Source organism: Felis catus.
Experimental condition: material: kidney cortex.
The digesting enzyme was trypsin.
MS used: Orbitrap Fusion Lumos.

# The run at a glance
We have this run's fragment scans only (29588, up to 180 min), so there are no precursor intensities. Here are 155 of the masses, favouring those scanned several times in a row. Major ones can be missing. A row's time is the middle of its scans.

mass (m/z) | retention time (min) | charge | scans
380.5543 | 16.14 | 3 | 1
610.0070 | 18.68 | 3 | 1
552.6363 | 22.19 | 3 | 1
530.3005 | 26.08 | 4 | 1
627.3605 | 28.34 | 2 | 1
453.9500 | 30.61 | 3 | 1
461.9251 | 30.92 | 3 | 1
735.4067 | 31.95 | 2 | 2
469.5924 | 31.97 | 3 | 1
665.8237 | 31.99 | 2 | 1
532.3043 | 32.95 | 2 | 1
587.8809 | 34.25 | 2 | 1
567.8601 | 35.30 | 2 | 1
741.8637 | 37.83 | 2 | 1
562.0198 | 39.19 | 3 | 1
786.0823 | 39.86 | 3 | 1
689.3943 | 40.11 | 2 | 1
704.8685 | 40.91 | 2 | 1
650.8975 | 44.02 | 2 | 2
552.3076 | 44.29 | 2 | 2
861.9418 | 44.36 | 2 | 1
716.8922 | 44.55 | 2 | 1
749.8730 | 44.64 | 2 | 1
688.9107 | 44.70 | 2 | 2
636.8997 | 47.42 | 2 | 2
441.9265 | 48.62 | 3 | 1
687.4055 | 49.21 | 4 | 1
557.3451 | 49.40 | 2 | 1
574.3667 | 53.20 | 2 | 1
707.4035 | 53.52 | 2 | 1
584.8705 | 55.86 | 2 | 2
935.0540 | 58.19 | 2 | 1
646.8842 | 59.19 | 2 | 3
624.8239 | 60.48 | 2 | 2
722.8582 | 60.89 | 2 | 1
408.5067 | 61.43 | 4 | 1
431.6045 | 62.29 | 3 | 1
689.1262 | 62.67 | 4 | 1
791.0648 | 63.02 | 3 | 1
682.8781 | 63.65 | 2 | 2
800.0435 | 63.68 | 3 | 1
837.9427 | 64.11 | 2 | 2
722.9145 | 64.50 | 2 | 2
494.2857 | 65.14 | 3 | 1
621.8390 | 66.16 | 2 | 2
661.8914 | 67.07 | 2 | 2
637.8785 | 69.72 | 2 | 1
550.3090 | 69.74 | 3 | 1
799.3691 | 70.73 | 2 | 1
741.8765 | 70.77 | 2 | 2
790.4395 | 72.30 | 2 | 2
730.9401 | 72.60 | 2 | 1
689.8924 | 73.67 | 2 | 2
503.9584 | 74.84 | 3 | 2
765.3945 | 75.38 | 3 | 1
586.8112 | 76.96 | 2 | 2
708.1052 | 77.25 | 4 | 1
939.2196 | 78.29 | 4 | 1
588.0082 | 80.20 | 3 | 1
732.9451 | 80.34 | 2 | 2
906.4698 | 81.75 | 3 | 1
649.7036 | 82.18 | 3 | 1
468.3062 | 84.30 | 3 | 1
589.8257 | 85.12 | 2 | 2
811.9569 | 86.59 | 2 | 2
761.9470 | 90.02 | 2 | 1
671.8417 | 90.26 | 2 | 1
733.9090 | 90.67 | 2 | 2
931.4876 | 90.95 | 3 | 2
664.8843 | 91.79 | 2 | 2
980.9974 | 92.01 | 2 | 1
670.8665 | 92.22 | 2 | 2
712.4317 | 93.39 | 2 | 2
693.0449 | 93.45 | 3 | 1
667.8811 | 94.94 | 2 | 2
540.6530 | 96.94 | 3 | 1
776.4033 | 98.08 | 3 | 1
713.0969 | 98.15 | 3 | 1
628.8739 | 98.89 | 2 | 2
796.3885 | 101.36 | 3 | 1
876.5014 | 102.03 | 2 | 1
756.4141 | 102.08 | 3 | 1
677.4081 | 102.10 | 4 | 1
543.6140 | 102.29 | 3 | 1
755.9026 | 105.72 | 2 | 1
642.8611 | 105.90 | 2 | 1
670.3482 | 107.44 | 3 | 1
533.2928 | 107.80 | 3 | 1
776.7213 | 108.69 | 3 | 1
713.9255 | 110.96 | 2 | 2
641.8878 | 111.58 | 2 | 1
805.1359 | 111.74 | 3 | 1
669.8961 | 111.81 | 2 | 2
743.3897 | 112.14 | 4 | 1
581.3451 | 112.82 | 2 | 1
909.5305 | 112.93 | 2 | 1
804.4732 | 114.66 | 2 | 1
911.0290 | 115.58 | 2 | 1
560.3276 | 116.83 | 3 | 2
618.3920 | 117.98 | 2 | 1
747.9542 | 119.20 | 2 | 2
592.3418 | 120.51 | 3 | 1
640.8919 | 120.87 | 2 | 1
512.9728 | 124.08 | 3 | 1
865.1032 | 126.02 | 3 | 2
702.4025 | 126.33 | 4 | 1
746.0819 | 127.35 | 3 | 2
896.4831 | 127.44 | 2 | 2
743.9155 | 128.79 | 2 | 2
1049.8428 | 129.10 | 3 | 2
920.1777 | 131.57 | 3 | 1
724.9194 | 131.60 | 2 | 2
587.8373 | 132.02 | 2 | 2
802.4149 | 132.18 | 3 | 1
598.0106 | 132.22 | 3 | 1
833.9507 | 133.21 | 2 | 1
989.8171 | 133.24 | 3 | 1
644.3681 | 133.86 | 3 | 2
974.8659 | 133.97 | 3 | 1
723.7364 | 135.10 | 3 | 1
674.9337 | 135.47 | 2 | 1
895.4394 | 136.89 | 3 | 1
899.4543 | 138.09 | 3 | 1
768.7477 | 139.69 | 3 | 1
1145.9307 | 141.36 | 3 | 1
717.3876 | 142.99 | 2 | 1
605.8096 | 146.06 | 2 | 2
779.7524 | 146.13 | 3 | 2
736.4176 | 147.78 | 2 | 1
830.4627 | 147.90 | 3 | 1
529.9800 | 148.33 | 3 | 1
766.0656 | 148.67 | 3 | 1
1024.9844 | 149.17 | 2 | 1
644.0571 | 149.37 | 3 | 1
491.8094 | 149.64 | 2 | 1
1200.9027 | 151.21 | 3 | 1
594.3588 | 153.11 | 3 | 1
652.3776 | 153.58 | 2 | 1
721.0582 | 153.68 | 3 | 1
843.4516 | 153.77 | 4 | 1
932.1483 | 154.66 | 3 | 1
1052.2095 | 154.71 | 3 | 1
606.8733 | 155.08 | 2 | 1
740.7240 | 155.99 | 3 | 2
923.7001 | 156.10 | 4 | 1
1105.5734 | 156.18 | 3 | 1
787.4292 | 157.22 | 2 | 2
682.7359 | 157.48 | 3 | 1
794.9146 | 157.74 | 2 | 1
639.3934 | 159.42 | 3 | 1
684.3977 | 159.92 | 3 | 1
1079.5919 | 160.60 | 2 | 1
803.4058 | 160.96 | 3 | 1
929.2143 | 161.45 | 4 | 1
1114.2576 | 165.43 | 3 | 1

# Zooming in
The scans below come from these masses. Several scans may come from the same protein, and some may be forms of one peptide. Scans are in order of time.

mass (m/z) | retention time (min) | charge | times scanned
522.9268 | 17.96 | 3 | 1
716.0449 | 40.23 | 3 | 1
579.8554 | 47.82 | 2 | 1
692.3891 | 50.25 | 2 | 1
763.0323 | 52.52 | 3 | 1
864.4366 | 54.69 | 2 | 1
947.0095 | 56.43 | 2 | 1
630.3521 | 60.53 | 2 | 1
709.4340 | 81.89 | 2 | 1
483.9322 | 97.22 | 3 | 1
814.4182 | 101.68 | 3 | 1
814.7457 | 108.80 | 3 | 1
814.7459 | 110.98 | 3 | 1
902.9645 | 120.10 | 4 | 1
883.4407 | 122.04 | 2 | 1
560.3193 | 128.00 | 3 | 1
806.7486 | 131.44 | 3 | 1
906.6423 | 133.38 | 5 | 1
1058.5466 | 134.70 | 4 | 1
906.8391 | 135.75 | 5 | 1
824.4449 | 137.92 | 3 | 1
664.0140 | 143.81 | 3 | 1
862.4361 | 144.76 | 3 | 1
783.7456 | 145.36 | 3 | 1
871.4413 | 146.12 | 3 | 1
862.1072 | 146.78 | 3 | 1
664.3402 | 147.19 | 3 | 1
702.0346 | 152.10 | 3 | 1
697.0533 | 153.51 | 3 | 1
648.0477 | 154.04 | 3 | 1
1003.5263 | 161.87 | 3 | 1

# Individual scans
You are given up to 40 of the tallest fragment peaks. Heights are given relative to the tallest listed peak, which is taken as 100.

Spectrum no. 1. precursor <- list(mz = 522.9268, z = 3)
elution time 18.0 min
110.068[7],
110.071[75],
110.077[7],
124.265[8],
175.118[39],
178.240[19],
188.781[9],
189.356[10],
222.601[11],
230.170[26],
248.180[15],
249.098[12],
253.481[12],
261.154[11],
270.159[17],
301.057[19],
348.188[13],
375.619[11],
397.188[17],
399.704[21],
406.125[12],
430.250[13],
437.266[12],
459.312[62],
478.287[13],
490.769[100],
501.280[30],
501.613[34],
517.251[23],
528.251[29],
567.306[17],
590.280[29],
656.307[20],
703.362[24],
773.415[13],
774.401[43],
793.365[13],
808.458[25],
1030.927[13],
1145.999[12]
Assigned peaks: y1 +R (175.118); y4 +HTD (528.251); y5 +Q (656.307); y6 +H (793.365); y6++ (397.188); b3 +(tmt)-AC(cam)Q(deam) (590.280); b4 +I (703.362); b5 +A (774.401); p-NH3+++ (517.251); immonium H (110.071); tag ion (230.170)
Proposed sequence: (tmt)-AC(cam)Q(deam)IAHQHTDR
Estimated confidence: fairly high
Source protein: Cytochrome P450 family 4 subfamily A member 11 (CYP4A11, A0ABI7ZPL5)

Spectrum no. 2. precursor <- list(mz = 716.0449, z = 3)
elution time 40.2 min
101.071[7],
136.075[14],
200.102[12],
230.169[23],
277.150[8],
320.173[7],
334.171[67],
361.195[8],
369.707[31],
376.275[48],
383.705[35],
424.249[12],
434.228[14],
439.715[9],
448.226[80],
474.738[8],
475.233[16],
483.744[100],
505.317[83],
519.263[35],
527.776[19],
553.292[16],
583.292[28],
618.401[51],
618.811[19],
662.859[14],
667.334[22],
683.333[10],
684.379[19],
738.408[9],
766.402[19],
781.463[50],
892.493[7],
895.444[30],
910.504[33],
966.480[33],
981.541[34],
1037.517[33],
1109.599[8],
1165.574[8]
Assigned peaks: y1 +K(tmt) (376.275); y2 +E (505.317); y3 +I (618.401); y4 +Y (781.463); y5 +E (910.504); y6 +A (981.541); y7 +Q (1109.599); b2 +(tmt)-GH (424.249); b3 +E (553.292); b3++ (277.150); b4 +N (667.334); b4++ (334.171); b5 +V (766.402); b5++ (383.705); b6 +E (895.444); b6++ (448.226); b7 +A (966.480); b7++ (483.744); b8 +A (1037.517); b8++ (519.263); b9 +Q (1165.574); b9++ (583.292); b10++ +A (618.811); b11++ +E (683.333); y5-H2O (892.493); b6-NH3++ (439.715); b7-H2O++ (474.738); b7-NH3++ (475.233); a5 (738.408); internal AQ (200.102); immonium Q (101.071); immonium Y (136.075); tag ion (230.169)
Proposed sequence: (tmt)-GHENVEAAQAEYIEK(tmt)
Estimated confidence: high
Source protein: Propionyl-CoA carboxylase beta chain, mitochondrial (PCCB, A0ABI7ZI80)

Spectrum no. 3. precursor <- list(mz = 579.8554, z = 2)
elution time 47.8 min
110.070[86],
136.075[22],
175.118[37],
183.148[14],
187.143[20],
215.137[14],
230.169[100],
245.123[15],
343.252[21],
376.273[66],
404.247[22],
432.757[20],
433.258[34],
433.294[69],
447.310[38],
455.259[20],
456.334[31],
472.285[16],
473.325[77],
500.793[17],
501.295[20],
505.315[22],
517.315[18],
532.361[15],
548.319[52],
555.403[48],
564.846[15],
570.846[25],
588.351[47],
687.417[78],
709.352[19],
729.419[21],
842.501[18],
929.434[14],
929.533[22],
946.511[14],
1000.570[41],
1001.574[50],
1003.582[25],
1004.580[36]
Assigned peaks: y1 +R (175.118); y4 +PIS (472.285); y7 +SAV (729.419); y8 +I (842.501); b3 +(tmt)-SIS (517.315); b4 +A (588.351); b5 +V (687.417); y2-NH3 (245.123); y4-NH3 (455.259); p-H2O++ (570.846); tag ion (230.169)
Proposed sequence: (tmt)-SISAVPISR
Estimated confidence: high
Source protein: Probable arginine--tRNA ligase, mitochondrial (RARS2, A0ABI7XDE8)

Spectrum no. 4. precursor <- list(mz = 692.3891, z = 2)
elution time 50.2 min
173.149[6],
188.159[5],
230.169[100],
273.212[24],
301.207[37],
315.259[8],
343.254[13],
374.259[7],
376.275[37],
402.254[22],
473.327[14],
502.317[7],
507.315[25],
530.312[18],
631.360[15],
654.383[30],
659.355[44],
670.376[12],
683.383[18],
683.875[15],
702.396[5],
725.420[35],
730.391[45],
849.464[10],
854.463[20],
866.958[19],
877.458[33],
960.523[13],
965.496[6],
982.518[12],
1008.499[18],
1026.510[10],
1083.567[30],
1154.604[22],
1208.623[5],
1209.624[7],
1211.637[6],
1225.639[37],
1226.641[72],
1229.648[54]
Assigned peaks: y1 +K(tmt) (376.275); y2 +M (507.315); y3 +F (654.383); y4 +A (725.420); y5 +E (854.463); y6 +Q (982.518); y7 +T (1083.567); b1 +(tmt)-A (301.207); b2 +T (402.254); b3 +Q (530.312); b4 +E (659.355); b5 +A (730.391); b6 +F (877.458); b7 +M (1008.499); y6-NH3 (965.496); a1 (273.212); a2 (374.259); a3 (502.317); a4 (631.360); a5 (702.396); a6 (849.464); p-H2O++ (683.383); p-NH3++ (683.875); tag ion (230.169)
Proposed sequence: (tmt)-ATQEAFMK(tmt)
Estimated confidence: high
Source protein: Fructose-bisphosphate aldolase (ALDOB, A0ABI7WN22)

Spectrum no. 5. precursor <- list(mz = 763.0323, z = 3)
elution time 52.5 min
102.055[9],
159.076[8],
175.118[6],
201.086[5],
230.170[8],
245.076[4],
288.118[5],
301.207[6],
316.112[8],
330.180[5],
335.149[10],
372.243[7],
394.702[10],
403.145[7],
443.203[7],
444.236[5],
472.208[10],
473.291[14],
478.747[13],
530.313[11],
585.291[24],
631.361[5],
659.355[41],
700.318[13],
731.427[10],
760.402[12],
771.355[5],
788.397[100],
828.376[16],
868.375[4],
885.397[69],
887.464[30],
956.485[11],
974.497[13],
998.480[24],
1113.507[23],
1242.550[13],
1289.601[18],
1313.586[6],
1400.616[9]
Assigned peaks: y1 +R (175.118); y2 +C(cam) (335.149); y3 +H (472.208); y4 +L (585.291); y5 +D (700.318); y6 +A (771.355); y7 +G (828.376); y8 +G (885.397); y8++ (443.203); y9 +L (998.480); y10 +D (1113.507); y11 +E (1242.550); y12 +A (1313.586); y13 +S (1400.616); b1 +(tmt)-A (301.207); b2 +A (372.243); b3 +T (473.291); b4 +G (530.313); b5 +E (659.355); b6 +E (788.397); b7 +V (887.464); b8 +S (974.497); b11 +AED (1289.601); y8-NH3 (868.375); b8-H2O (956.485); a5 (631.361); a6 (760.402); internal TG (159.076); internal AE (201.086); internal ED (245.076); internal TGE (288.118); internal GEE (316.112); internal SAED (403.145); immonium E (102.055); tag ion (230.170)
Proposed sequence: (tmt)-AATGEEVSAEDLGGADLHC(cam)R
Estimated confidence: high
Source protein: methylcrotonoyl-CoA carboxylase (MCCC2, A0ABI8ABF5)

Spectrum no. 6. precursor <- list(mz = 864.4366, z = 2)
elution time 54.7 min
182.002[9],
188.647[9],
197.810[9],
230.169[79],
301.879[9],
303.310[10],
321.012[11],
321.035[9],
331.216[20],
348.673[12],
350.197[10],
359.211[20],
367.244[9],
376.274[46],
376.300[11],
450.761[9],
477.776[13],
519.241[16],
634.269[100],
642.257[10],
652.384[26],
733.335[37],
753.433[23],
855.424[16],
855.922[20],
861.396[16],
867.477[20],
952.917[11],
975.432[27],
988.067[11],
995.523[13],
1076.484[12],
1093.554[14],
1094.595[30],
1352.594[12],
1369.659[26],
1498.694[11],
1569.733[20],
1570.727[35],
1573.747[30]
Assigned peaks: y1 +K(tmt) (376.274); y3 +FE (652.384); y4 +T (753.433); y5 +N (867.477); y6 +Q (995.523); y7 +V (1094.595); y9 +C(cam)D (1369.659); b1 +(tmt)-E (359.211); b2 +C(cam) (519.241); b3 +D (634.269); b4 +V (733.335); b5 +Q (861.396); b6 +N (975.432); b7 +T (1076.484); b9 +FE (1352.594); a1 (331.216); p-H2O++ (855.424); p-NH3++ (855.922); tag ion (230.169)
Proposed sequence: (tmt)-EC(cam)DVQNTFEK(tmt)
Estimated confidence: high
Source protein: 3-ketoacyl-[acyl-carrier-protein] reductase beta subunit (CBR4, A0ABI7WR61)

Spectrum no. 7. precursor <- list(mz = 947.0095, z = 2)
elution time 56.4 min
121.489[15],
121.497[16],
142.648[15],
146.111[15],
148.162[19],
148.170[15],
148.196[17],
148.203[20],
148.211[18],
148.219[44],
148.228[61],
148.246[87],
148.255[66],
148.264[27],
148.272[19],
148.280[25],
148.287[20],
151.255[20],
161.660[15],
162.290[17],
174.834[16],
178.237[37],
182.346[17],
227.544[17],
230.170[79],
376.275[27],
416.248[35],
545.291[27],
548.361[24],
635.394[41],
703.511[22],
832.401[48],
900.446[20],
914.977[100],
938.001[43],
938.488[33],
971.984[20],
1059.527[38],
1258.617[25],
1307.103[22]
Assigned peaks: y1 +K(tmt) (376.275); y3 +TA (548.361); y4 +S (635.394); b1 +(tmt)-W (416.248); b2 +E (545.291); b5 +TGE (832.401); b7 +VQ (1059.527); b9 +AQ (1258.617); p-H2O++ (938.001); p-NH3++ (938.488); tag ion (230.170)
Proposed sequence: (tmt)-WETGEVQAQSTAK(tmt)
Estimated confidence: high
Source protein: Lymphocyte specific protein 1 (LSP1, A0ABI7W3R6)

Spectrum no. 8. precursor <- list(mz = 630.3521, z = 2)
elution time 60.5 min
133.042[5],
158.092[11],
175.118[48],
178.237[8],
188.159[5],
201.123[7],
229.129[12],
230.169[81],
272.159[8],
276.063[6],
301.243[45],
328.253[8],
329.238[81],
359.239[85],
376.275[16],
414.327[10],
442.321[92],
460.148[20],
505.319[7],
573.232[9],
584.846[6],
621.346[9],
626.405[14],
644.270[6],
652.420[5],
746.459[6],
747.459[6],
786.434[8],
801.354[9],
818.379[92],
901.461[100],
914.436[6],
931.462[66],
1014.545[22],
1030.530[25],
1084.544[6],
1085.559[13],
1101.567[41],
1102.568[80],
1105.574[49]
Assigned peaks: y1 +R (175.118); y3 +LA (359.239); y7 (818.379); y8 +L (931.462); b1 +(tmt)-V (329.238); b2 +L (442.321); b4 +PS (626.405); b5 +C(cam) (786.434); b6 +D (901.461); b7 +L (1014.545); y1-NH3 (158.092); y2-NH3 (229.129); y7-NH3 (801.354); y8-NH3 (914.436); a1 (301.243); a2 (414.327); p-H2O++ (621.346); internal C(cam)D (276.063); internal PSC(cam)D (460.148); internal PSC(cam)DL (573.232); internal PSC(cam)DLA (644.270); immonium C(cam) (133.042); tag ion (230.169)
Proposed sequence: (tmt)-VLPSC(cam)DLAR
Estimated confidence: high
Source protein: Dehydrogenase/reductase 1 (DHRS1, A0ABI8A5J3)

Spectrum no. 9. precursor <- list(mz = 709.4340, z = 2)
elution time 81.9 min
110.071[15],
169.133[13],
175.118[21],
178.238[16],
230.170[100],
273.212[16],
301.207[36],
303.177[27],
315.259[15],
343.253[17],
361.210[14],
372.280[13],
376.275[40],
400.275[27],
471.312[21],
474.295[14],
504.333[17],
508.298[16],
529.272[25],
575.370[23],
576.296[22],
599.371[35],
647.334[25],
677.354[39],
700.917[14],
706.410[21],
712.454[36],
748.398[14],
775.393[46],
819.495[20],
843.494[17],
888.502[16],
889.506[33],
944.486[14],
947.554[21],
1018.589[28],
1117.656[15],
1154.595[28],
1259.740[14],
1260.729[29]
Assigned peaks: y1 +K(tmt) (376.275); y2 +Q (504.333); y3 +A (575.370); y4 +M (706.410); y5 +L (819.495); y6 +Q (947.554); y7 +A (1018.589); y8 +V (1117.656); b1 +(tmt)-A (301.207); b2 +V (400.275); b3 +A (471.312); b4 +Q (599.371); b5 +L (712.454); b6 +M (843.494); a1 (273.212); a2 (372.280); p-NH3++ (700.917); tag ion (230.170)
Proposed sequence: (tmt)-AVAQLMAQK(tmt)
Estimated confidence: high
Source protein: 3-ketoacyl-[acyl-carrier-protein] reductase beta subunit (CBR4, A0ABI7WR61)

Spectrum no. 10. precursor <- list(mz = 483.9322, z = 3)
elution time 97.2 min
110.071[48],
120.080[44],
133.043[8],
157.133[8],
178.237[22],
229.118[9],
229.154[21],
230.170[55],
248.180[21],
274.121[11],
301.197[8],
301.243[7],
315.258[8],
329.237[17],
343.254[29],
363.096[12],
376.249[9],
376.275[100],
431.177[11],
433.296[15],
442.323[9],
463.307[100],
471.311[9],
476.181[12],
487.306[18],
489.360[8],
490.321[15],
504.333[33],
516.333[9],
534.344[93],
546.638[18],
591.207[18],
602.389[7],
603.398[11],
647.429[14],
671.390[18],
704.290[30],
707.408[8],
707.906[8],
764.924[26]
Assigned peaks: y1 +K(tmt) (376.275); y2 +S (463.307); y3 +A (534.344); y4 +L (647.429); b2 +IC(cam) (274.121); b4 +SD (476.181); b6 +LD (704.290); y3-H2O (516.333); internal C(cam)SD (363.096); internal SDLD (431.177); immonium C(cam) (133.043); tag ion (230.170)
Proposed sequence: IC(cam)SDLDVLASK(tmt)
Estimated confidence: high
Source protein: Propionyl-CoA carboxylase beta chain, mitochondrial (PCCB, A0ABI7ZI80)

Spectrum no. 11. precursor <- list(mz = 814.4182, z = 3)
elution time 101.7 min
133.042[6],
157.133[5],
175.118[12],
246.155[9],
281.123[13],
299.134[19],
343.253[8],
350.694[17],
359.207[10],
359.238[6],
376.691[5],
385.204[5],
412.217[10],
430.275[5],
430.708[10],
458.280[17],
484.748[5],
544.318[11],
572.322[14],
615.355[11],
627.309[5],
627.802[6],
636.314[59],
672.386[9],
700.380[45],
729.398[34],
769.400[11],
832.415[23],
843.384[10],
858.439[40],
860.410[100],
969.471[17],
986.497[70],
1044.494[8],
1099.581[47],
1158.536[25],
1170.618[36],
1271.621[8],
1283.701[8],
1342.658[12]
Assigned peaks: y1 +R (175.118); y2 +A (246.155); y3 +L (359.238); y4 +A (430.275); y5 +N (544.318); y6 +A (615.355); y7 +N (729.398); y8 +E (858.439); y9 +Q (986.497); y10 +I (1099.581); y11 +A (1170.618); y12 +L (1283.701); b1 +(tmt)-I (343.253); b2 +D (458.280); b3 +N (572.322); b4 +Q (700.380); b5 +C(cam) (860.410); b7 +PS (1044.494); b8 +N (1158.536); b9 +L (1271.621); b10 +A (1342.658); y9-NH3 (969.471); y9-H2O++ (484.748); b5-NH3 (843.384); a4 (672.386); a5 (832.415); internal PSN-H2O (281.123); internal PSN (299.134); internal PSNL (412.217); immonium C(cam) (133.042)
Proposed sequence: (tmt)-IDNQC(cam)PSNLAIQENANALAR
Estimated confidence: high
Source protein: Fructose-bisphosphate aldolase (ALDOB, A0ABI7WN22)

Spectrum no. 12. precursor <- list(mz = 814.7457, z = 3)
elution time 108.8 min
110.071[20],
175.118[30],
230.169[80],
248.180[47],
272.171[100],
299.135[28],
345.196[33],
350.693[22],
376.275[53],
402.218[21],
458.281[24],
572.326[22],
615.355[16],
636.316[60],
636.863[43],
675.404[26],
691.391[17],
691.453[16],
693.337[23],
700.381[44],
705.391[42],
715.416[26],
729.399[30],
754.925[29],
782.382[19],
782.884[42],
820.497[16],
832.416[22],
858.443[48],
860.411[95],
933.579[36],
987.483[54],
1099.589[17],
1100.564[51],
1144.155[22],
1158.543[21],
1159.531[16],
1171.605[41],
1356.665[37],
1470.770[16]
Relative to scan 11, this peptide measures about 0.98 Da heavier. The peaks in common include scan 11's b3, b4, b5, b8, y1, y6, y7 and y8. Moved by the same mass: scan 11's y9 to 987.483, y10 to 1100.564, y11 to 1171.605.
Assigned peaks: y1 +R (175.118); y6 (615.355); y7 +N (729.399); y8 +E (858.443); y9 +Q(deam) (987.483); y10 +I (1100.564); y11 +A (1171.605); b2 +(tmt)-ID (458.281); b3 +N (572.326); b4 +Q (700.381); b5 +C(cam) (860.411); b8 +PSN (1158.543); a5 (832.416); internal PSN (299.135); tag ion (230.169)
Proposed sequence: (tmt)-IDNQC(cam)PSNLAIQ(deam)ENANALAR
Estimated confidence: high
Source protein: Fructose-bisphosphate aldolase (ALDOB, A0ABI7WN22)

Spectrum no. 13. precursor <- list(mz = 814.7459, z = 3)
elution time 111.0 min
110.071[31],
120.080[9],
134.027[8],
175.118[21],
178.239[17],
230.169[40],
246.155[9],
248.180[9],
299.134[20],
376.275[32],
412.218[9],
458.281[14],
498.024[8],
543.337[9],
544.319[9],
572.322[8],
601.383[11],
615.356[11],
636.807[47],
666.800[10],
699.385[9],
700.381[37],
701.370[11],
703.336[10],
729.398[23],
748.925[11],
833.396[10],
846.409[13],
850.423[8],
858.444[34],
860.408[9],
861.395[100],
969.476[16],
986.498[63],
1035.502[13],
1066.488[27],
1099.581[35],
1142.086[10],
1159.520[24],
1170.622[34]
The same precursor as scan 12, but 2 min later. A modification may sit on another residue here, which would move the fragments between the two sites. Shared peaks include that scan's b2, b3, b4, b5, y1, y6, y7 and y8.
Assigned peaks: y1 +R (175.118); y2 +A (246.155); y5 +NAL (544.319); y6 +A (615.356); y7 +N (729.398); y8 +E (858.444); y9 +Q (986.498); y10 +I (1099.581); y11 +A (1170.622); b2 +(tmt)-ID (458.281); b3 +N (572.322); b4 +Q (700.381); b5 +C(cam) (860.408); b8 +PSN(deam) (1159.520); y9-NH3 (969.476); tag ion (230.169)
Proposed sequence: (tmt)-IDNQC(cam)PSN(deam)LAIQENANALAR
Estimated confidence: medium
Other possibilities: (tmt)-IDNQ(deam)C(cam)PSNLAIQENANALAR (very low)
Source protein: Fructose-bisphosphate aldolase (ALDOB, A0ABI7WN22)

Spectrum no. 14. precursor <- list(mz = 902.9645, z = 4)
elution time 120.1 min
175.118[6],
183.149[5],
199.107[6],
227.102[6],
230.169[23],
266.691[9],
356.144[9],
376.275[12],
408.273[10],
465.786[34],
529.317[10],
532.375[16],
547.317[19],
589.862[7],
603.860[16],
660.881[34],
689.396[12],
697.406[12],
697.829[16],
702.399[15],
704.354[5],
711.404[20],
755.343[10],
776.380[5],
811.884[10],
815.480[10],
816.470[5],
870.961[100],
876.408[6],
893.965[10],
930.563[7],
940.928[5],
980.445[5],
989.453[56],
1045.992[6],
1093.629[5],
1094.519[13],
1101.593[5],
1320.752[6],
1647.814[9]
Assigned peaks: y1 +R (175.118); y2 +K(tmt) (532.375); y2++ (266.691); y10++ (697.829); y11++ +D (755.343); y12++ +I (811.884); y13++ +E (876.408); y14++ +E (940.928); y15++ +P (989.453); y16++ +L (1045.992); y17++ +P (1094.519); b3++ +(tmt)-K(tmt)LD (408.273); b4 +D (930.563); b4++ (465.786); b5 +Y (1093.629); b5++ (547.317); b6++ +L (603.860); b7 +N (1320.752); b7++ (660.881); b8++ +T (711.404); b10++ +PL (816.470); y15-H2O++ (980.445); b8-H2O++ (702.399); internal TP (199.107); internal PE (227.102); internal PEE (356.144); tag ion (230.169)
Proposed sequence: (tmt)-K(tmt)LDDYLNTPLPEEIDANTC(cam)GDEDK(tmt)R
Estimated confidence: high
Source protein: Chloride intracellular channel protein (CLIC5, A0ABI7Z8C3)

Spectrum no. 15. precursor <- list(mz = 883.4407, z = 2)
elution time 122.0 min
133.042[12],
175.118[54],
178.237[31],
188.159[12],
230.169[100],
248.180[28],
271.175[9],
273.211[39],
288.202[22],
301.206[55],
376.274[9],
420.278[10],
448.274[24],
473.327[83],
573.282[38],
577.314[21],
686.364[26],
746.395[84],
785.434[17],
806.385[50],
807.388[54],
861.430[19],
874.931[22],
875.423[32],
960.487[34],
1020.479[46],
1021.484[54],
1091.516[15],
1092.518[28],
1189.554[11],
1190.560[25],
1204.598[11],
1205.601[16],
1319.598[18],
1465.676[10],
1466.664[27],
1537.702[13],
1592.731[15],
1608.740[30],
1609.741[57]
Assigned peaks: y1 +R (175.118); y2 +L (288.202); y6 (746.395); y8 +VD (960.487); y10 +ND (1189.554); y12 +FQ(deam) (1465.676); b1 +(tmt)-A (301.206); b2 +F (448.274); b3 +Q(deam) (577.314); b5 +ND (806.385); b7 +VD (1020.479); b8 +A (1091.516); b9 +L (1204.598); y2-NH3 (271.175); a1 (273.211); a2 (420.278); p-NH3++ (874.931); immonium C(cam) (133.042); tag ion (230.169); b7 M+1 (1021.484); b9 M+1 (1205.601)
Proposed sequence: (tmt)-AFQ(deam)NDVDALC(cam)NLR
Estimated confidence: high
Source protein: Propionyl-CoA carboxylase beta chain, mitochondrial (PCCB, A0ABI7ZI80)

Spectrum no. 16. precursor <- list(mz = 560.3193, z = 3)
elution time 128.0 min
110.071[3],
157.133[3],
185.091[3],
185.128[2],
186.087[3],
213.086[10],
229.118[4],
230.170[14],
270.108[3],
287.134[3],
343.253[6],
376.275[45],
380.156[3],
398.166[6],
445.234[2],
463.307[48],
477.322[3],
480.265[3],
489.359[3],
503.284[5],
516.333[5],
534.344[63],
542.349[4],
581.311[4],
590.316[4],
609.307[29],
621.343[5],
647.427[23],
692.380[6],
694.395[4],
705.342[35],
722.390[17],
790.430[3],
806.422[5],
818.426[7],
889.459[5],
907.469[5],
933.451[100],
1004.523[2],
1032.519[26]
Against scan 10, this peptide measures about 229.16 Da heavier. The peaks in common include scan 10's y1, y2, y3 and y4. Moved by the same mass: scan 10's b2 to 503.284, b4 to 705.342, b6 to 933.451.
Assigned peaks: y1 +K(tmt) (376.275); y2 +S (463.307); y3 +A (534.344); y4 +L (647.427); b1 +(tmt)-I (343.253); b2 +C(cam) (503.284); b3 +S (590.316); b4 +D (705.342); b5 +L (818.426); b6 +D (933.451); b7 +V (1032.519); y3-H2O (516.333); a5 (790.430); a7 (1004.523); internal LA-CO (157.133); internal LA (185.128); internal DL (229.118); tag ion (230.170)
Proposed sequence: (tmt)-IC(cam)SDLDVLASK(tmt)
Estimated confidence: high
Source protein: Propionyl-CoA carboxylase beta chain, mitochondrial (PCCB, A0ABI7ZI80)

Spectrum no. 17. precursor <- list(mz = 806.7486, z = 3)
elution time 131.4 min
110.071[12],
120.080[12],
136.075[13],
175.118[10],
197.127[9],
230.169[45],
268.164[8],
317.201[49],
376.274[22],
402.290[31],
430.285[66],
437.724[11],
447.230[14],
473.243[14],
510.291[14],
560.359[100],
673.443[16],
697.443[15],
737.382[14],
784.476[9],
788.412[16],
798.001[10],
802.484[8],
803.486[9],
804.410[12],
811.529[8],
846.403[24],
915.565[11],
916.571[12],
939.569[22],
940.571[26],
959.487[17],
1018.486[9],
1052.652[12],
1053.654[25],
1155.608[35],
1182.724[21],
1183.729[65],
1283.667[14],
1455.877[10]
Assigned peaks: y1 +R (175.118); y5 (447.230); y9 (846.403); y10 +I (959.487); y12 +PV (1155.608); y14 +GA (1283.667); b5 (804.410); b7-H2O (1018.486); tag ion (230.169)
Proposed sequence: (tmt)-IM(ox)DQAMTVGAPVIGLNDSGGAR
Estimated confidence: low
Other possibilities: (tmt)-IMDQAM(ox)TVGAPVIGLNDSGGAR (very low)
Source protein: Propionyl-CoA carboxylase beta chain, mitochondrial (PCCB, A0ABI7ZI80)

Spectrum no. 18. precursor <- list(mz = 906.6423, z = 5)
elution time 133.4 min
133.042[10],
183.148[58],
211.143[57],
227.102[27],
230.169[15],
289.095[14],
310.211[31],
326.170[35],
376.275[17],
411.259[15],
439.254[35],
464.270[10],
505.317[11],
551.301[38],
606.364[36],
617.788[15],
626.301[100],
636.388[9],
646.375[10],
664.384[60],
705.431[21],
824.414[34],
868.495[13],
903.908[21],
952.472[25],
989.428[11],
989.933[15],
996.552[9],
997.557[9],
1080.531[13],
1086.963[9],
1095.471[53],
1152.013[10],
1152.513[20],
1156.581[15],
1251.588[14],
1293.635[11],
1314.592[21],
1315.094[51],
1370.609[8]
Assigned peaks: y1 +K(tmt) (376.275); y2 +E (505.317); y3 +T (606.364); y4 +V (705.431); y5 +Y (868.495); y6 +Q (996.552); y7 +C(cam) (1156.581); y8 +H (1293.635); y14++ (989.428); y16++ +PD (1095.471); y17++ +L (1152.013); y20++ +PEV (1314.592); b2 +(tmt)-YA (464.270); b3 +S (551.301); b4 +I (664.384); b5 +C(cam) (824.414); b6 +Q (952.472); b7 +Q (1080.531); b9 +NG (1251.588); y16-NH3++ (1086.963); y21-NH3++ (1370.609); b4-H2O (646.375); a4 (636.388); internal PI-CO (183.148); internal PI (211.143); internal EP (227.102); internal C(cam)Q (289.095); internal LVP (310.211); internal VEP (326.170); internal PIVE (439.254); immonium C(cam) (133.042); tag ion (230.169); y14++ M+1 (989.933); y6 M+1 (997.557); y17++ M+1 (1152.513); y20++ M+1 (1315.094)
Proposed sequence: (tmt)-YASIC(cam)QQNGLVPIVEPEVLPDGDHDMEHC(cam)QYVTEK(tmt)
Estimated confidence: high
Source protein: Fructose-bisphosphate aldolase (ALDOB, A0ABI7WN22)

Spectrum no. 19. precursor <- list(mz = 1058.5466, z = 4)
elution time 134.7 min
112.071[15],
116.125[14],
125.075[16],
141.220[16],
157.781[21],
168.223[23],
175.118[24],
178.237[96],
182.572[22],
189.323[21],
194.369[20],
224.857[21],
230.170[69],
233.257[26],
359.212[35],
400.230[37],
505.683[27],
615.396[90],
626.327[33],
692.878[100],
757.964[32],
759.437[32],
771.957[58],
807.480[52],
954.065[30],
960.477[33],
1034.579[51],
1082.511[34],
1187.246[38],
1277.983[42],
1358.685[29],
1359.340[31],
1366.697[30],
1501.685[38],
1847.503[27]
Assigned peaks: y1 +R (175.118); y3 +PQ (400.230); y5 +PE (626.327); y9++ (692.878); y14++ (960.477); y16++ +ED (1082.511); y24++ (1501.685); y27+++ +SLK(tmt) (1187.246); b1 +(tmt)-E (359.212); b5 (759.437); b7++ +LK(tmt) (615.396); b10++ +PSE (771.957); b11++ +A (807.480); b15++ (1034.579); b21++ (1366.697); b28+++ (1277.983); tag ion (230.170)
Proposed sequence: (tmt)-ESLLSLK(tmt)PSEAPELDEDEGFSDWSQK(tmt)PEPQR
Estimated confidence: fairly high
Source protein: Lymphocyte specific protein 1 (LSP1, A0ABI7W3R6)

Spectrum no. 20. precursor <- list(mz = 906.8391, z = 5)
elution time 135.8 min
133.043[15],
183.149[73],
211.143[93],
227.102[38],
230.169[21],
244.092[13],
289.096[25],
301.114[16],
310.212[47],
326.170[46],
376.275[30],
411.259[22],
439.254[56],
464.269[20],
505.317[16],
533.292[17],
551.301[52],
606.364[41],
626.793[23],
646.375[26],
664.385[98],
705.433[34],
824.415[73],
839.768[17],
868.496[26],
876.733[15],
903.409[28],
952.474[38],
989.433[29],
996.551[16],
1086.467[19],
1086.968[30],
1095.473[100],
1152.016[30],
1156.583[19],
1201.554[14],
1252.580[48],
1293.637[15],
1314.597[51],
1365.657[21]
Compared with scan 18, this peptide measures about 0.98 Da heavier. Recurring here: scan 18's y5, y6, y7, y8, y14++, y16++, y17++ and y20++. Shifted by that mass: that scan's b9 to 1252.580.
Assigned peaks: y1 +K(tmt) (376.275); y2 +E (505.317); y3 +T (606.364); y4 +V (705.433); y5 +Y (868.496); y6 +Q (996.551); y7 +C(cam) (1156.583); y8 +H (1293.637); y12++ (903.409); y14++ +GD (989.433); y16++ +PD (1095.473); y17++ +L (1152.016); y18++ +V (1201.554); y20++ +PE (1314.597); y20+++ (876.733); b2 +(tmt)-YA (464.269); b3 +S (551.301); b4 +I (664.385); b5 +C(cam) (824.415); b6 +Q (952.474); b9 +QN(deam)G (1252.580); b10 +L (1365.657); y16-H2O++ (1086.467); y16-NH3++ (1086.968); b3-H2O (533.292); b4-H2O (646.375); internal PI-CO (183.149); internal PI (211.143); internal EP (227.102); internal QN(deam) (244.092); internal C(cam)Q (289.096); internal QN(deam)G (301.114); internal LVP (310.212); internal VEP (326.170); internal PIVE (439.254); immonium C(cam) (133.043); tag ion (230.169)
Proposed sequence: (tmt)-YASIC(cam)QQN(deam)GLVPIVEPEVLPDGDHDMEHC(cam)QYVTEK(tmt)
Estimated confidence: fairly high
Source protein: Fructose-bisphosphate aldolase (ALDOB, A0ABI7WN22)

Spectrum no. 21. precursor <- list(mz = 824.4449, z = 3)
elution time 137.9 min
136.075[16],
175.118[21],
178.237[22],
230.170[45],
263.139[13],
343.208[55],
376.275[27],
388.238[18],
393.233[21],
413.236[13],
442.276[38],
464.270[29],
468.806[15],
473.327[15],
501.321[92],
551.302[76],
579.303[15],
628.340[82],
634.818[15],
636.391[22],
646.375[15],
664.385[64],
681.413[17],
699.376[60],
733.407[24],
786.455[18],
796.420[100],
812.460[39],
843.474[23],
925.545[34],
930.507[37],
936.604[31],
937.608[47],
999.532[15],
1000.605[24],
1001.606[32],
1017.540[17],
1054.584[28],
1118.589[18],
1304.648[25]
Assigned peaks: y1 +R (175.118); y3 +PA (343.208); y4 +V (442.276); y6 +GE (628.340); y7 +A (699.376); y8 +L (812.460); y9 +L (925.545); y10 +E (1054.584); b2 +(tmt)-SA (388.238); b3 +L (501.321); b6 +PTS (786.455); b7 +G (843.474); b8 +S (930.507); b9 +S (1017.540); b10 +T (1118.589); b12 +GE (1304.648); b5-H2O (681.413); b9-H2O (999.532); a3 (473.327); tag ion (230.170)
Proposed sequence: (tmt)-SALPTSGSSTGELELLAGEVPAR
Estimated confidence: high
Source protein: ENTH domain-containing protein (EPN1, A0ABI7ZUU4)

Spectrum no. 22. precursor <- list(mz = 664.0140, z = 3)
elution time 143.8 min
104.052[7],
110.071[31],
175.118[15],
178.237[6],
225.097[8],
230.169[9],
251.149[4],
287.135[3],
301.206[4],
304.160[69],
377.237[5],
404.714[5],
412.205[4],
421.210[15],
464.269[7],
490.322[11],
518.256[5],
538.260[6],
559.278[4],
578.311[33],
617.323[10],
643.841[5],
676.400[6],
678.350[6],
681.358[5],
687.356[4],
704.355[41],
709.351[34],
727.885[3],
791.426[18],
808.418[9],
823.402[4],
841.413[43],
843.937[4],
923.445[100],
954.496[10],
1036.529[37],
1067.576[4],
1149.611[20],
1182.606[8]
Assigned peaks: y1 +R (175.118); y2 +E (304.160); y4 +VD (518.256); y5 +V (617.323); y6 +S (704.355); y7 +H (841.413); y7++ (421.210); y8 +I (954.496); y9 +I (1067.576); y10 +D (1182.606); b1 +(tmt)-A (301.206); b2 +Y (464.269); b3 +N (578.311); b4 +M (709.351); b5 +V (808.418); b6 +D (923.445); b7 +I (1036.529); b8 +I (1149.611); b9++ +H (643.841); b10++ +S (687.356); b13++ +VVD (843.937); y2-NH3 (287.135); y7-H2O (823.402); y7-H2O++ (412.205); b10-H2O++ (678.350); b11-H2O++ (727.885); a4 (681.358); internal HS (225.097); internal IH (251.149); immonium M (104.052); immonium H (110.071); tag ion (230.169)
Proposed sequence: (tmt)-AYNMVDIIHSVVDER
Estimated confidence: high
Source protein: Propionyl-CoA carboxylase beta chain, mitochondrial (PCCB, A0ABI7ZI80)

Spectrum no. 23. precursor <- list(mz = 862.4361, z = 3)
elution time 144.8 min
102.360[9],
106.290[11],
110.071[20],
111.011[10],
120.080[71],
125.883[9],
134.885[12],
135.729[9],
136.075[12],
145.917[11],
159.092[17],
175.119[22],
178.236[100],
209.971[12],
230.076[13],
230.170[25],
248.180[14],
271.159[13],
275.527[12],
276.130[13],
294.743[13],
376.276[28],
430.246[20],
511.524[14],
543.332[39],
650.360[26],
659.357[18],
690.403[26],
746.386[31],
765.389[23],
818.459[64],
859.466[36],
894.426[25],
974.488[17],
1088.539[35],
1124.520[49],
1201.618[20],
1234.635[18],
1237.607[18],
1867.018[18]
Assigned peaks: y1 +R (175.119); y5 (650.360); y6 +D (765.389); y7 +E (894.426); y9 +TE (1124.520); y10 +I (1237.607); b4 (659.357); b5 +S (746.386); b6 +L (859.466); b7 +N(deam) (974.488); b8 +N (1088.539); b9 +L (1201.618); internal N(deam)N (230.076); immonium F (120.080); immonium Y (136.075); tag ion (230.170)
Proposed sequence: (tmt)-SVNESLN(deam)NLFITEEDYQALR
Estimated confidence: fairly high
Other possibilities: (tmt)-SVNESLNN(deam)LFITEEDYQALR (very low)
Source protein: Clathrin heavy chain (CLTC, A0ABI7Z5T9)

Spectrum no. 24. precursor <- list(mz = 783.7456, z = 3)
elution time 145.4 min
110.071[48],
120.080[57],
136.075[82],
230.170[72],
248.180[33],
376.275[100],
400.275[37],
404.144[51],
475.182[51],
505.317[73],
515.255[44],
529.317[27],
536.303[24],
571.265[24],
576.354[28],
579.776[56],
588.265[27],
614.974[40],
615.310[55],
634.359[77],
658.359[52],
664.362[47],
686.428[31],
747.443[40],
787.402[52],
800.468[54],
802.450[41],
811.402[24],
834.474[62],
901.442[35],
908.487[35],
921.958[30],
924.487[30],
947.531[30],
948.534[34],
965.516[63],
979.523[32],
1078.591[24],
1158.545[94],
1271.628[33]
Assigned peaks: y1 +K(tmt) (376.275); y2 +E (505.317); y3 +E (634.359); y4 +L (747.443); y5 +S (834.474); y6 +M (965.516); y7 +L (1078.591); b2 +(tmt)-GL (400.275); b3 +E (529.317); b4 +E (658.359); b5 +E (787.402); b6 +N (901.442); b8 +QE (1158.545); b9 +L (1271.628); tag ion (230.170)
Proposed sequence: (tmt)-GLEEENQELLMSLEEK(tmt)
Estimated confidence: high
Source protein: IF rod domain-containing protein (NES, A0ABI7WPZ5)

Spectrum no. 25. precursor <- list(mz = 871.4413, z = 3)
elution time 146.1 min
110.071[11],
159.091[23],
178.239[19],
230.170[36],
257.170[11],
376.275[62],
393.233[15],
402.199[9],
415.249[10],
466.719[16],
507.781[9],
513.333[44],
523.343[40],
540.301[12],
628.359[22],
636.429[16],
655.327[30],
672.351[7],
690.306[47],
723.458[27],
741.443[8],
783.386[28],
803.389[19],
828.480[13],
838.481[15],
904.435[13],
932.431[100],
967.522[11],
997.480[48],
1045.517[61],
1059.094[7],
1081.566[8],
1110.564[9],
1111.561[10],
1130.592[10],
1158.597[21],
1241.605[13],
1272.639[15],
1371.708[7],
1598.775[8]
Assigned peaks: y1 +K(tmt) (376.275); y2 +F (523.343); y3 +L (636.429); y4 +S (723.458); y5 +N(deam) (838.481); y6 +E (967.522); y7 +N (1081.566); y8 +C(cam) (1241.605); b2 +(tmt)-GQ (415.249); b4 +C(cam)D (690.306); b5 +L (803.389); b6 +E (932.431); b7 +L (1045.517); b8 +I (1158.597); b9 +N (1272.639); b10 +V (1371.708); a6 (904.435); tag ion (230.170)
Proposed sequence: (tmt)-GQC(cam)DLELINVC(cam)NEN(deam)SLFK(tmt)
Estimated confidence: high
Source protein: Clathrin heavy chain (CLTC, A0ABI7Z5T9)

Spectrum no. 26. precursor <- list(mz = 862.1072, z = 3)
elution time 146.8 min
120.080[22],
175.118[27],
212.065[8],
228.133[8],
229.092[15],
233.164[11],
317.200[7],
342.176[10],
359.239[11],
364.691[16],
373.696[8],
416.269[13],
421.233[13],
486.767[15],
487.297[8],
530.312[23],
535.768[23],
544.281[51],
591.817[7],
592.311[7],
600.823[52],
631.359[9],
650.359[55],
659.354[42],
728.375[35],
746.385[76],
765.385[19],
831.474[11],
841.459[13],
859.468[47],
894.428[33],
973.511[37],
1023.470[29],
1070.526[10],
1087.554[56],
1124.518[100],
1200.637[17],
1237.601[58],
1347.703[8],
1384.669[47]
Relative to scan 23, this peptide measures about 0.99 Da lighter. Shared peaks include that scan's b5, b6, y1, y5, y6, y7, y9 and y10. Moved by the same mass: scan 23's b7 to 973.511, b8 to 1087.554, b9 to 1200.637.
Assigned peaks: y1 +R (175.118); y3 +AL (359.239); y4 +Q (487.297); y5 +Y (650.359); y6 +D (765.385); y7 +E (894.428); y8 +E (1023.470); y9 +T (1124.518); y10 +I (1237.601); y11 +F (1384.669); b1 +(tmt)-S (317.200); b2 +V (416.269); b3 +N (530.312); b4 +E (659.354); b5 +S (746.385); b6 +L (859.468); b7 +N (973.511); b8 +N (1087.554); b9 +L (1200.637); b10 +F (1347.703); b5-H2O (728.375); b6-H2O (841.459); b8-NH3 (1070.526); a4 (631.359); a6 (831.474); internal LN (228.133); internal NN (229.092); internal LNN (342.176); immonium F (120.080)
Proposed sequence: (tmt)-SVNESLNNLFITEEDYQALR
Estimated confidence: high
Source protein: Clathrin heavy chain (CLTC, A0ABI7Z5T9)

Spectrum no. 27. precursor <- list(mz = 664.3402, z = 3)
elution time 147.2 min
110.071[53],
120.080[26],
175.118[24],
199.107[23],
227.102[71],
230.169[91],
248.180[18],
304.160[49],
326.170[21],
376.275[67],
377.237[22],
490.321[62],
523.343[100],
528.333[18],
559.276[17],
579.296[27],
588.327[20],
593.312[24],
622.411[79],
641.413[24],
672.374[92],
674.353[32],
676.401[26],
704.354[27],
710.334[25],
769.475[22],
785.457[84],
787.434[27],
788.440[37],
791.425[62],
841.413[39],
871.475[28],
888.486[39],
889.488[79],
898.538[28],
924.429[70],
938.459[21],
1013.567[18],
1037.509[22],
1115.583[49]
Against scan 22, the neutral mass is about 0.98 Da heavier. The peaks in common include that scan's y1, y2, y6 and y7. Moved by the same mass: scan 22's b3 to 579.296, b4 to 710.334, b6 to 924.429, b7 to 1037.509.
Assigned peaks: y1 +R (175.118); y2 +E (304.160); y6 (704.354); y7 +H (841.413); b3 +(tmt)-AYN(deam) (579.296); b4 +M (710.334); b6 +VD (924.429); b7 +I (1037.509); immonium H (110.071); tag ion (230.169)
Proposed sequence: (tmt)-AYN(deam)MVDIIHSVVDER
Estimated confidence: high
Source protein: Propionyl-CoA carboxylase beta chain, mitochondrial (PCCB, A0ABI7ZI80)

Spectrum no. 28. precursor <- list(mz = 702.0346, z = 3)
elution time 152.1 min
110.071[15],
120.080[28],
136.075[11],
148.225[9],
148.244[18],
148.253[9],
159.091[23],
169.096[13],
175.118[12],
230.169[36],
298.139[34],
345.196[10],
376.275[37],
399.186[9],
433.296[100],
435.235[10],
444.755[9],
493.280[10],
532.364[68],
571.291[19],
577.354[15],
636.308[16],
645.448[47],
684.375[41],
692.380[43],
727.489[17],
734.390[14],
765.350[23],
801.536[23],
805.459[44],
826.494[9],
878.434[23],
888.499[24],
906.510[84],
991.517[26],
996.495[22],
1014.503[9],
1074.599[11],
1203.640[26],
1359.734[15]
Assigned peaks: y1 +R (175.118); y3 +PY (435.235); y5 +SN (636.308); y6 +E (765.350); y7 +L (878.434); y8 +L (991.517); b1 +(tmt)-D (345.196); b3 +PE (571.291); b4 +L (684.375); b7 +WGS (1014.503); b7-H2O (996.495); immonium Y (136.075); immonium W (159.091); tag ion (230.169)
Proposed sequence: (tmt)-DPELWGSVLLESNPYR
Estimated confidence: high
Source protein: Clathrin heavy chain (CLTC, A0ABI7Z5T9)

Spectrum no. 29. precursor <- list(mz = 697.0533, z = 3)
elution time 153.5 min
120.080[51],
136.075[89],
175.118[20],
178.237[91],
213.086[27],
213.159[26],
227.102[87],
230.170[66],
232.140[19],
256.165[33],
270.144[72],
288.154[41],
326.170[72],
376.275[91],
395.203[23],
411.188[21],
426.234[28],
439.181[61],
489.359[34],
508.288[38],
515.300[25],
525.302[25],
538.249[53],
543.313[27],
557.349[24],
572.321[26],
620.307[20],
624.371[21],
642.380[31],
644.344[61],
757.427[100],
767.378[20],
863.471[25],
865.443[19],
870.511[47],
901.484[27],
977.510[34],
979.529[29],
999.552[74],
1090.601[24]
Assigned peaks: y1 +R (175.118); y2 +G (232.140); y3 +Y (395.203); y4 +L (508.288); y7 +NQI (863.471); y8 +N (977.510); y9 +I (1090.601); b3 +(tmt)-IGD (515.300); b4 +E (644.344); b5 +L (757.427); b6 +L (870.511); b7 +E (999.552); y15-NH3++ (865.443); immonium Y (136.075); tag ion (230.170)
Proposed sequence: (tmt)-IGDELLEINNQILYGR
Estimated confidence: high
Source protein: PATJ crumbs cell polarity complex component (PATJ, A0ABI7ZVG1)

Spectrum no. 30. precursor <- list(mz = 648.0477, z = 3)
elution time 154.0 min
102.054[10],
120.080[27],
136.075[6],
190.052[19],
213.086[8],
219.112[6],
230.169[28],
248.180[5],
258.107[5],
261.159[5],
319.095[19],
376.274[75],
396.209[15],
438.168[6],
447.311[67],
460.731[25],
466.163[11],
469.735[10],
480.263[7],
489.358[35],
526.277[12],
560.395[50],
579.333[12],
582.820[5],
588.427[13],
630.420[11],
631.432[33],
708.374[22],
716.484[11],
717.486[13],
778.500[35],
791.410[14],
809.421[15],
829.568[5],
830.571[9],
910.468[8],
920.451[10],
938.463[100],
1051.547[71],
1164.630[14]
Assigned peaks: y1 +K(tmt) (376.274); y2 +A (447.311); y3 +L (560.395); y4 +A (631.432); y5 +F (778.500); b2 +(tmt)-SY (480.263); b3 +V (579.333); b4 +E (708.374); b5 +T (809.421); b6 +E (938.463); b7 +L (1051.547); b8 +I (1164.630); b5-H2O (791.410); b6-H2O (920.451); a6 (910.468); internal FA (219.112); internal IF (261.159); immonium E (102.054); immonium F (120.080); immonium Y (136.075); tag ion (230.169)
Proposed sequence: (tmt)-SYVETELIFALAK(tmt)
Estimated confidence: high
Source protein: Clathrin heavy chain (CLTC, A0ABI7Z5T9)

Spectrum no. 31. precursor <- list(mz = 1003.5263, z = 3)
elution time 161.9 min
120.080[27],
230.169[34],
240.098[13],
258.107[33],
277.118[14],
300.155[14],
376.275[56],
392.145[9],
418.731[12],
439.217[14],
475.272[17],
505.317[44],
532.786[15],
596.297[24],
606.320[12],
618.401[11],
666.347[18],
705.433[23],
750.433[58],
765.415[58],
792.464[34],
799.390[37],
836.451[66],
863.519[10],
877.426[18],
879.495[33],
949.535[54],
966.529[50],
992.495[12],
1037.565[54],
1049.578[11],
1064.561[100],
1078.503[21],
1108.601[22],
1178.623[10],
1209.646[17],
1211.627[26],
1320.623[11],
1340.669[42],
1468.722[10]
Assigned peaks: y1 +K(tmt) (376.275); y4 +PNY (750.433); y5 +L (863.519); y7 +AD (1049.578); y8 +E (1178.623); b6 (877.426); b8 +SN (1078.503); b10 +LE (1320.623); y14-NH3++ (836.451); internal LEG (300.155); tag ion (230.169)
Proposed sequence: (tmt)-SAC(cam)SLESNLEGLAGVLEADLPNYK(tmt)
Estimated confidence: fairly high
Source protein: MIF4G domain-containing protein (NCBP1, A0ABI7WSG4)
Probably co-isolated: (tmt)-LC(cam)YVALDFEQEMATAASSSSLEK(tmt) (3+), giving y2 (505.317); y3 (618.401); b3 (666.347); y4 (705.433); b4 (765.415); y5 (792.464); y6 (879.495); b6 (949.535); y7 (966.529); y8 (1037.565); b7 (1064.561); y9 (1108.601); y10 (1209.646); b8 (1211.627); b9 (1340.669); b10 (1468.722)

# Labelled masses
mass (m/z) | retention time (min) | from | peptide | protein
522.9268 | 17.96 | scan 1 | (tmt)-AC(cam)Q(deam)IAHQHTDR | CYP4A11
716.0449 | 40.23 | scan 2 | (tmt)-GHENVEAAQAEYIEK(tmt) | PCCB
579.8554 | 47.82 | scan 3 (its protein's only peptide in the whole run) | (tmt)-SISAVPISR | RARS2 (rests on one peptide)
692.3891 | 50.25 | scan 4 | (tmt)-ATQEAFMK(tmt) | ALDOB
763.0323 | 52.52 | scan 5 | (tmt)-AATGEEVSAEDLGGADLHC(cam)R | MCCC2
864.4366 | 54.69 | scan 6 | (tmt)-EC(cam)DVQNTFEK(tmt) | CBR4
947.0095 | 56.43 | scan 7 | (tmt)-WETGEVQAQSTAK(tmt) | LSP1
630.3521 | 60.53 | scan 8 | (tmt)-VLPSC(cam)DLAR | DHRS1
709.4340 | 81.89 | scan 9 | (tmt)-AVAQLMAQK(tmt) | CBR4
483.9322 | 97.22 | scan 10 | IC(cam)SDLDVLASK(tmt) | PCCB
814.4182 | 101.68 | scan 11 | (tmt)-IDNQC(cam)PSNLAIQENANALAR | ALDOB
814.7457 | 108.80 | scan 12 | (tmt)-IDNQC(cam)PSNLAIQ(deam)ENANALAR | ALDOB
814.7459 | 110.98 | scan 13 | (tmt)-IDNQC(cam)PSN(deam)LAIQENANALAR (site uncertain) | ALDOB
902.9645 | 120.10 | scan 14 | (tmt)-K(tmt)LDDYLNTPLPEEIDANTC(cam)GDEDK(tmt)R | CLIC5
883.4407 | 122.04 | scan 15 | (tmt)-AFQ(deam)NDVDALC(cam)NLR | PCCB
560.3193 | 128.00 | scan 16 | (tmt)-IC(cam)SDLDVLASK(tmt) | PCCB
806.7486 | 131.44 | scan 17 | (tmt)-IM(ox)DQAMTVGAPVIGLNDSGGAR (site uncertain) | PCCB
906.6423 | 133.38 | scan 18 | (tmt)-YASIC(cam)QQNGLVPIVEPEVLPDGDHDMEHC(cam)QYVTEK(tmt) | ALDOB
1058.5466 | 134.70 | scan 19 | (tmt)-ESLLSLK(tmt)PSEAPELDEDEGFSDWSQK(tmt)PEPQR | LSP1
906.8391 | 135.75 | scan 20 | (tmt)-YASIC(cam)QQN(deam)GLVPIVEPEVLPDGDHDMEHC(cam)QYVTEK(tmt) | ALDOB
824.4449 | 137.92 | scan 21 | (tmt)-SALPTSGSSTGELELLAGEVPAR | EPN1
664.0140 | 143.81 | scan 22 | (tmt)-AYNMVDIIHSVVDER | PCCB
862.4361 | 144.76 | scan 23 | (tmt)-SVNESLN(deam)NLFITEEDYQALR (site uncertain) | CLTC
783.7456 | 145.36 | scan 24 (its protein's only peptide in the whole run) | (tmt)-GLEEENQELLMSLEEK(tmt) | NES (rests on one peptide)
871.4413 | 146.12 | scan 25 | (tmt)-GQC(cam)DLELINVC(cam)NEN(deam)SLFK(tmt) | CLTC
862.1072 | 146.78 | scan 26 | (tmt)-SVNESLNNLFITEEDYQALR | CLTC
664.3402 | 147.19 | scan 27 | (tmt)-AYN(deam)MVDIIHSVVDER | PCCB
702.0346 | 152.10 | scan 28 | (tmt)-DPELWGSVLLESNPYR | CLTC
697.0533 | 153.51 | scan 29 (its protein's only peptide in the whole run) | (tmt)-IGDELLEINNQILYGR | PATJ (rests on one peptide)
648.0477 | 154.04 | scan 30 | (tmt)-SYVETELIFALAK(tmt) | CLTC
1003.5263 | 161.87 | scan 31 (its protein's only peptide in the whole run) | (tmt)-SAC(cam)SLESNLEGLAGVLEADLPNYK(tmt) | NCBP1 (rests on one peptide)

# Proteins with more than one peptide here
- Scans 2, 10, 15, 16, 17, 22 and 27: 5 peptides of Propionyl-CoA carboxylase beta chain, mitochondrial (PCCB, A0ABI7ZI80). These scans cover residues 144-165, 260-272, 313-327, 475-489 and 515-525 of its 539 residues.
- Scans 4, 11, 12, 13, 18 and 20: 3 peptides of Fructose-bisphosphate aldolase (ALDOB, A0ABI7WN22). These scans cover residues 182-236 and 351-358 of its 392 residues.
- Scans 6 and 9: 2 peptides of 3-ketoacyl-[acyl-carrier-protein] reductase beta subunit (CBR4, A0ABI7WR61). These scans cover residues 17-25 and 60-69 of its 237 residues.
- Scans 7 and 19: 2 peptides of Lymphocyte specific protein 1 (LSP1, A0ABI7W3R6). These scans cover residues 60-90 and 276-288 of its 348 residues.
- Scans 23, 25, 26, 28 and 30: 4 peptides of Clathrin heavy chain (CLTC, A0ABI7Z5T9). These scans cover residues 924-941, 952-967, 1167-1179 and 1462-1481 of its 1682 residues.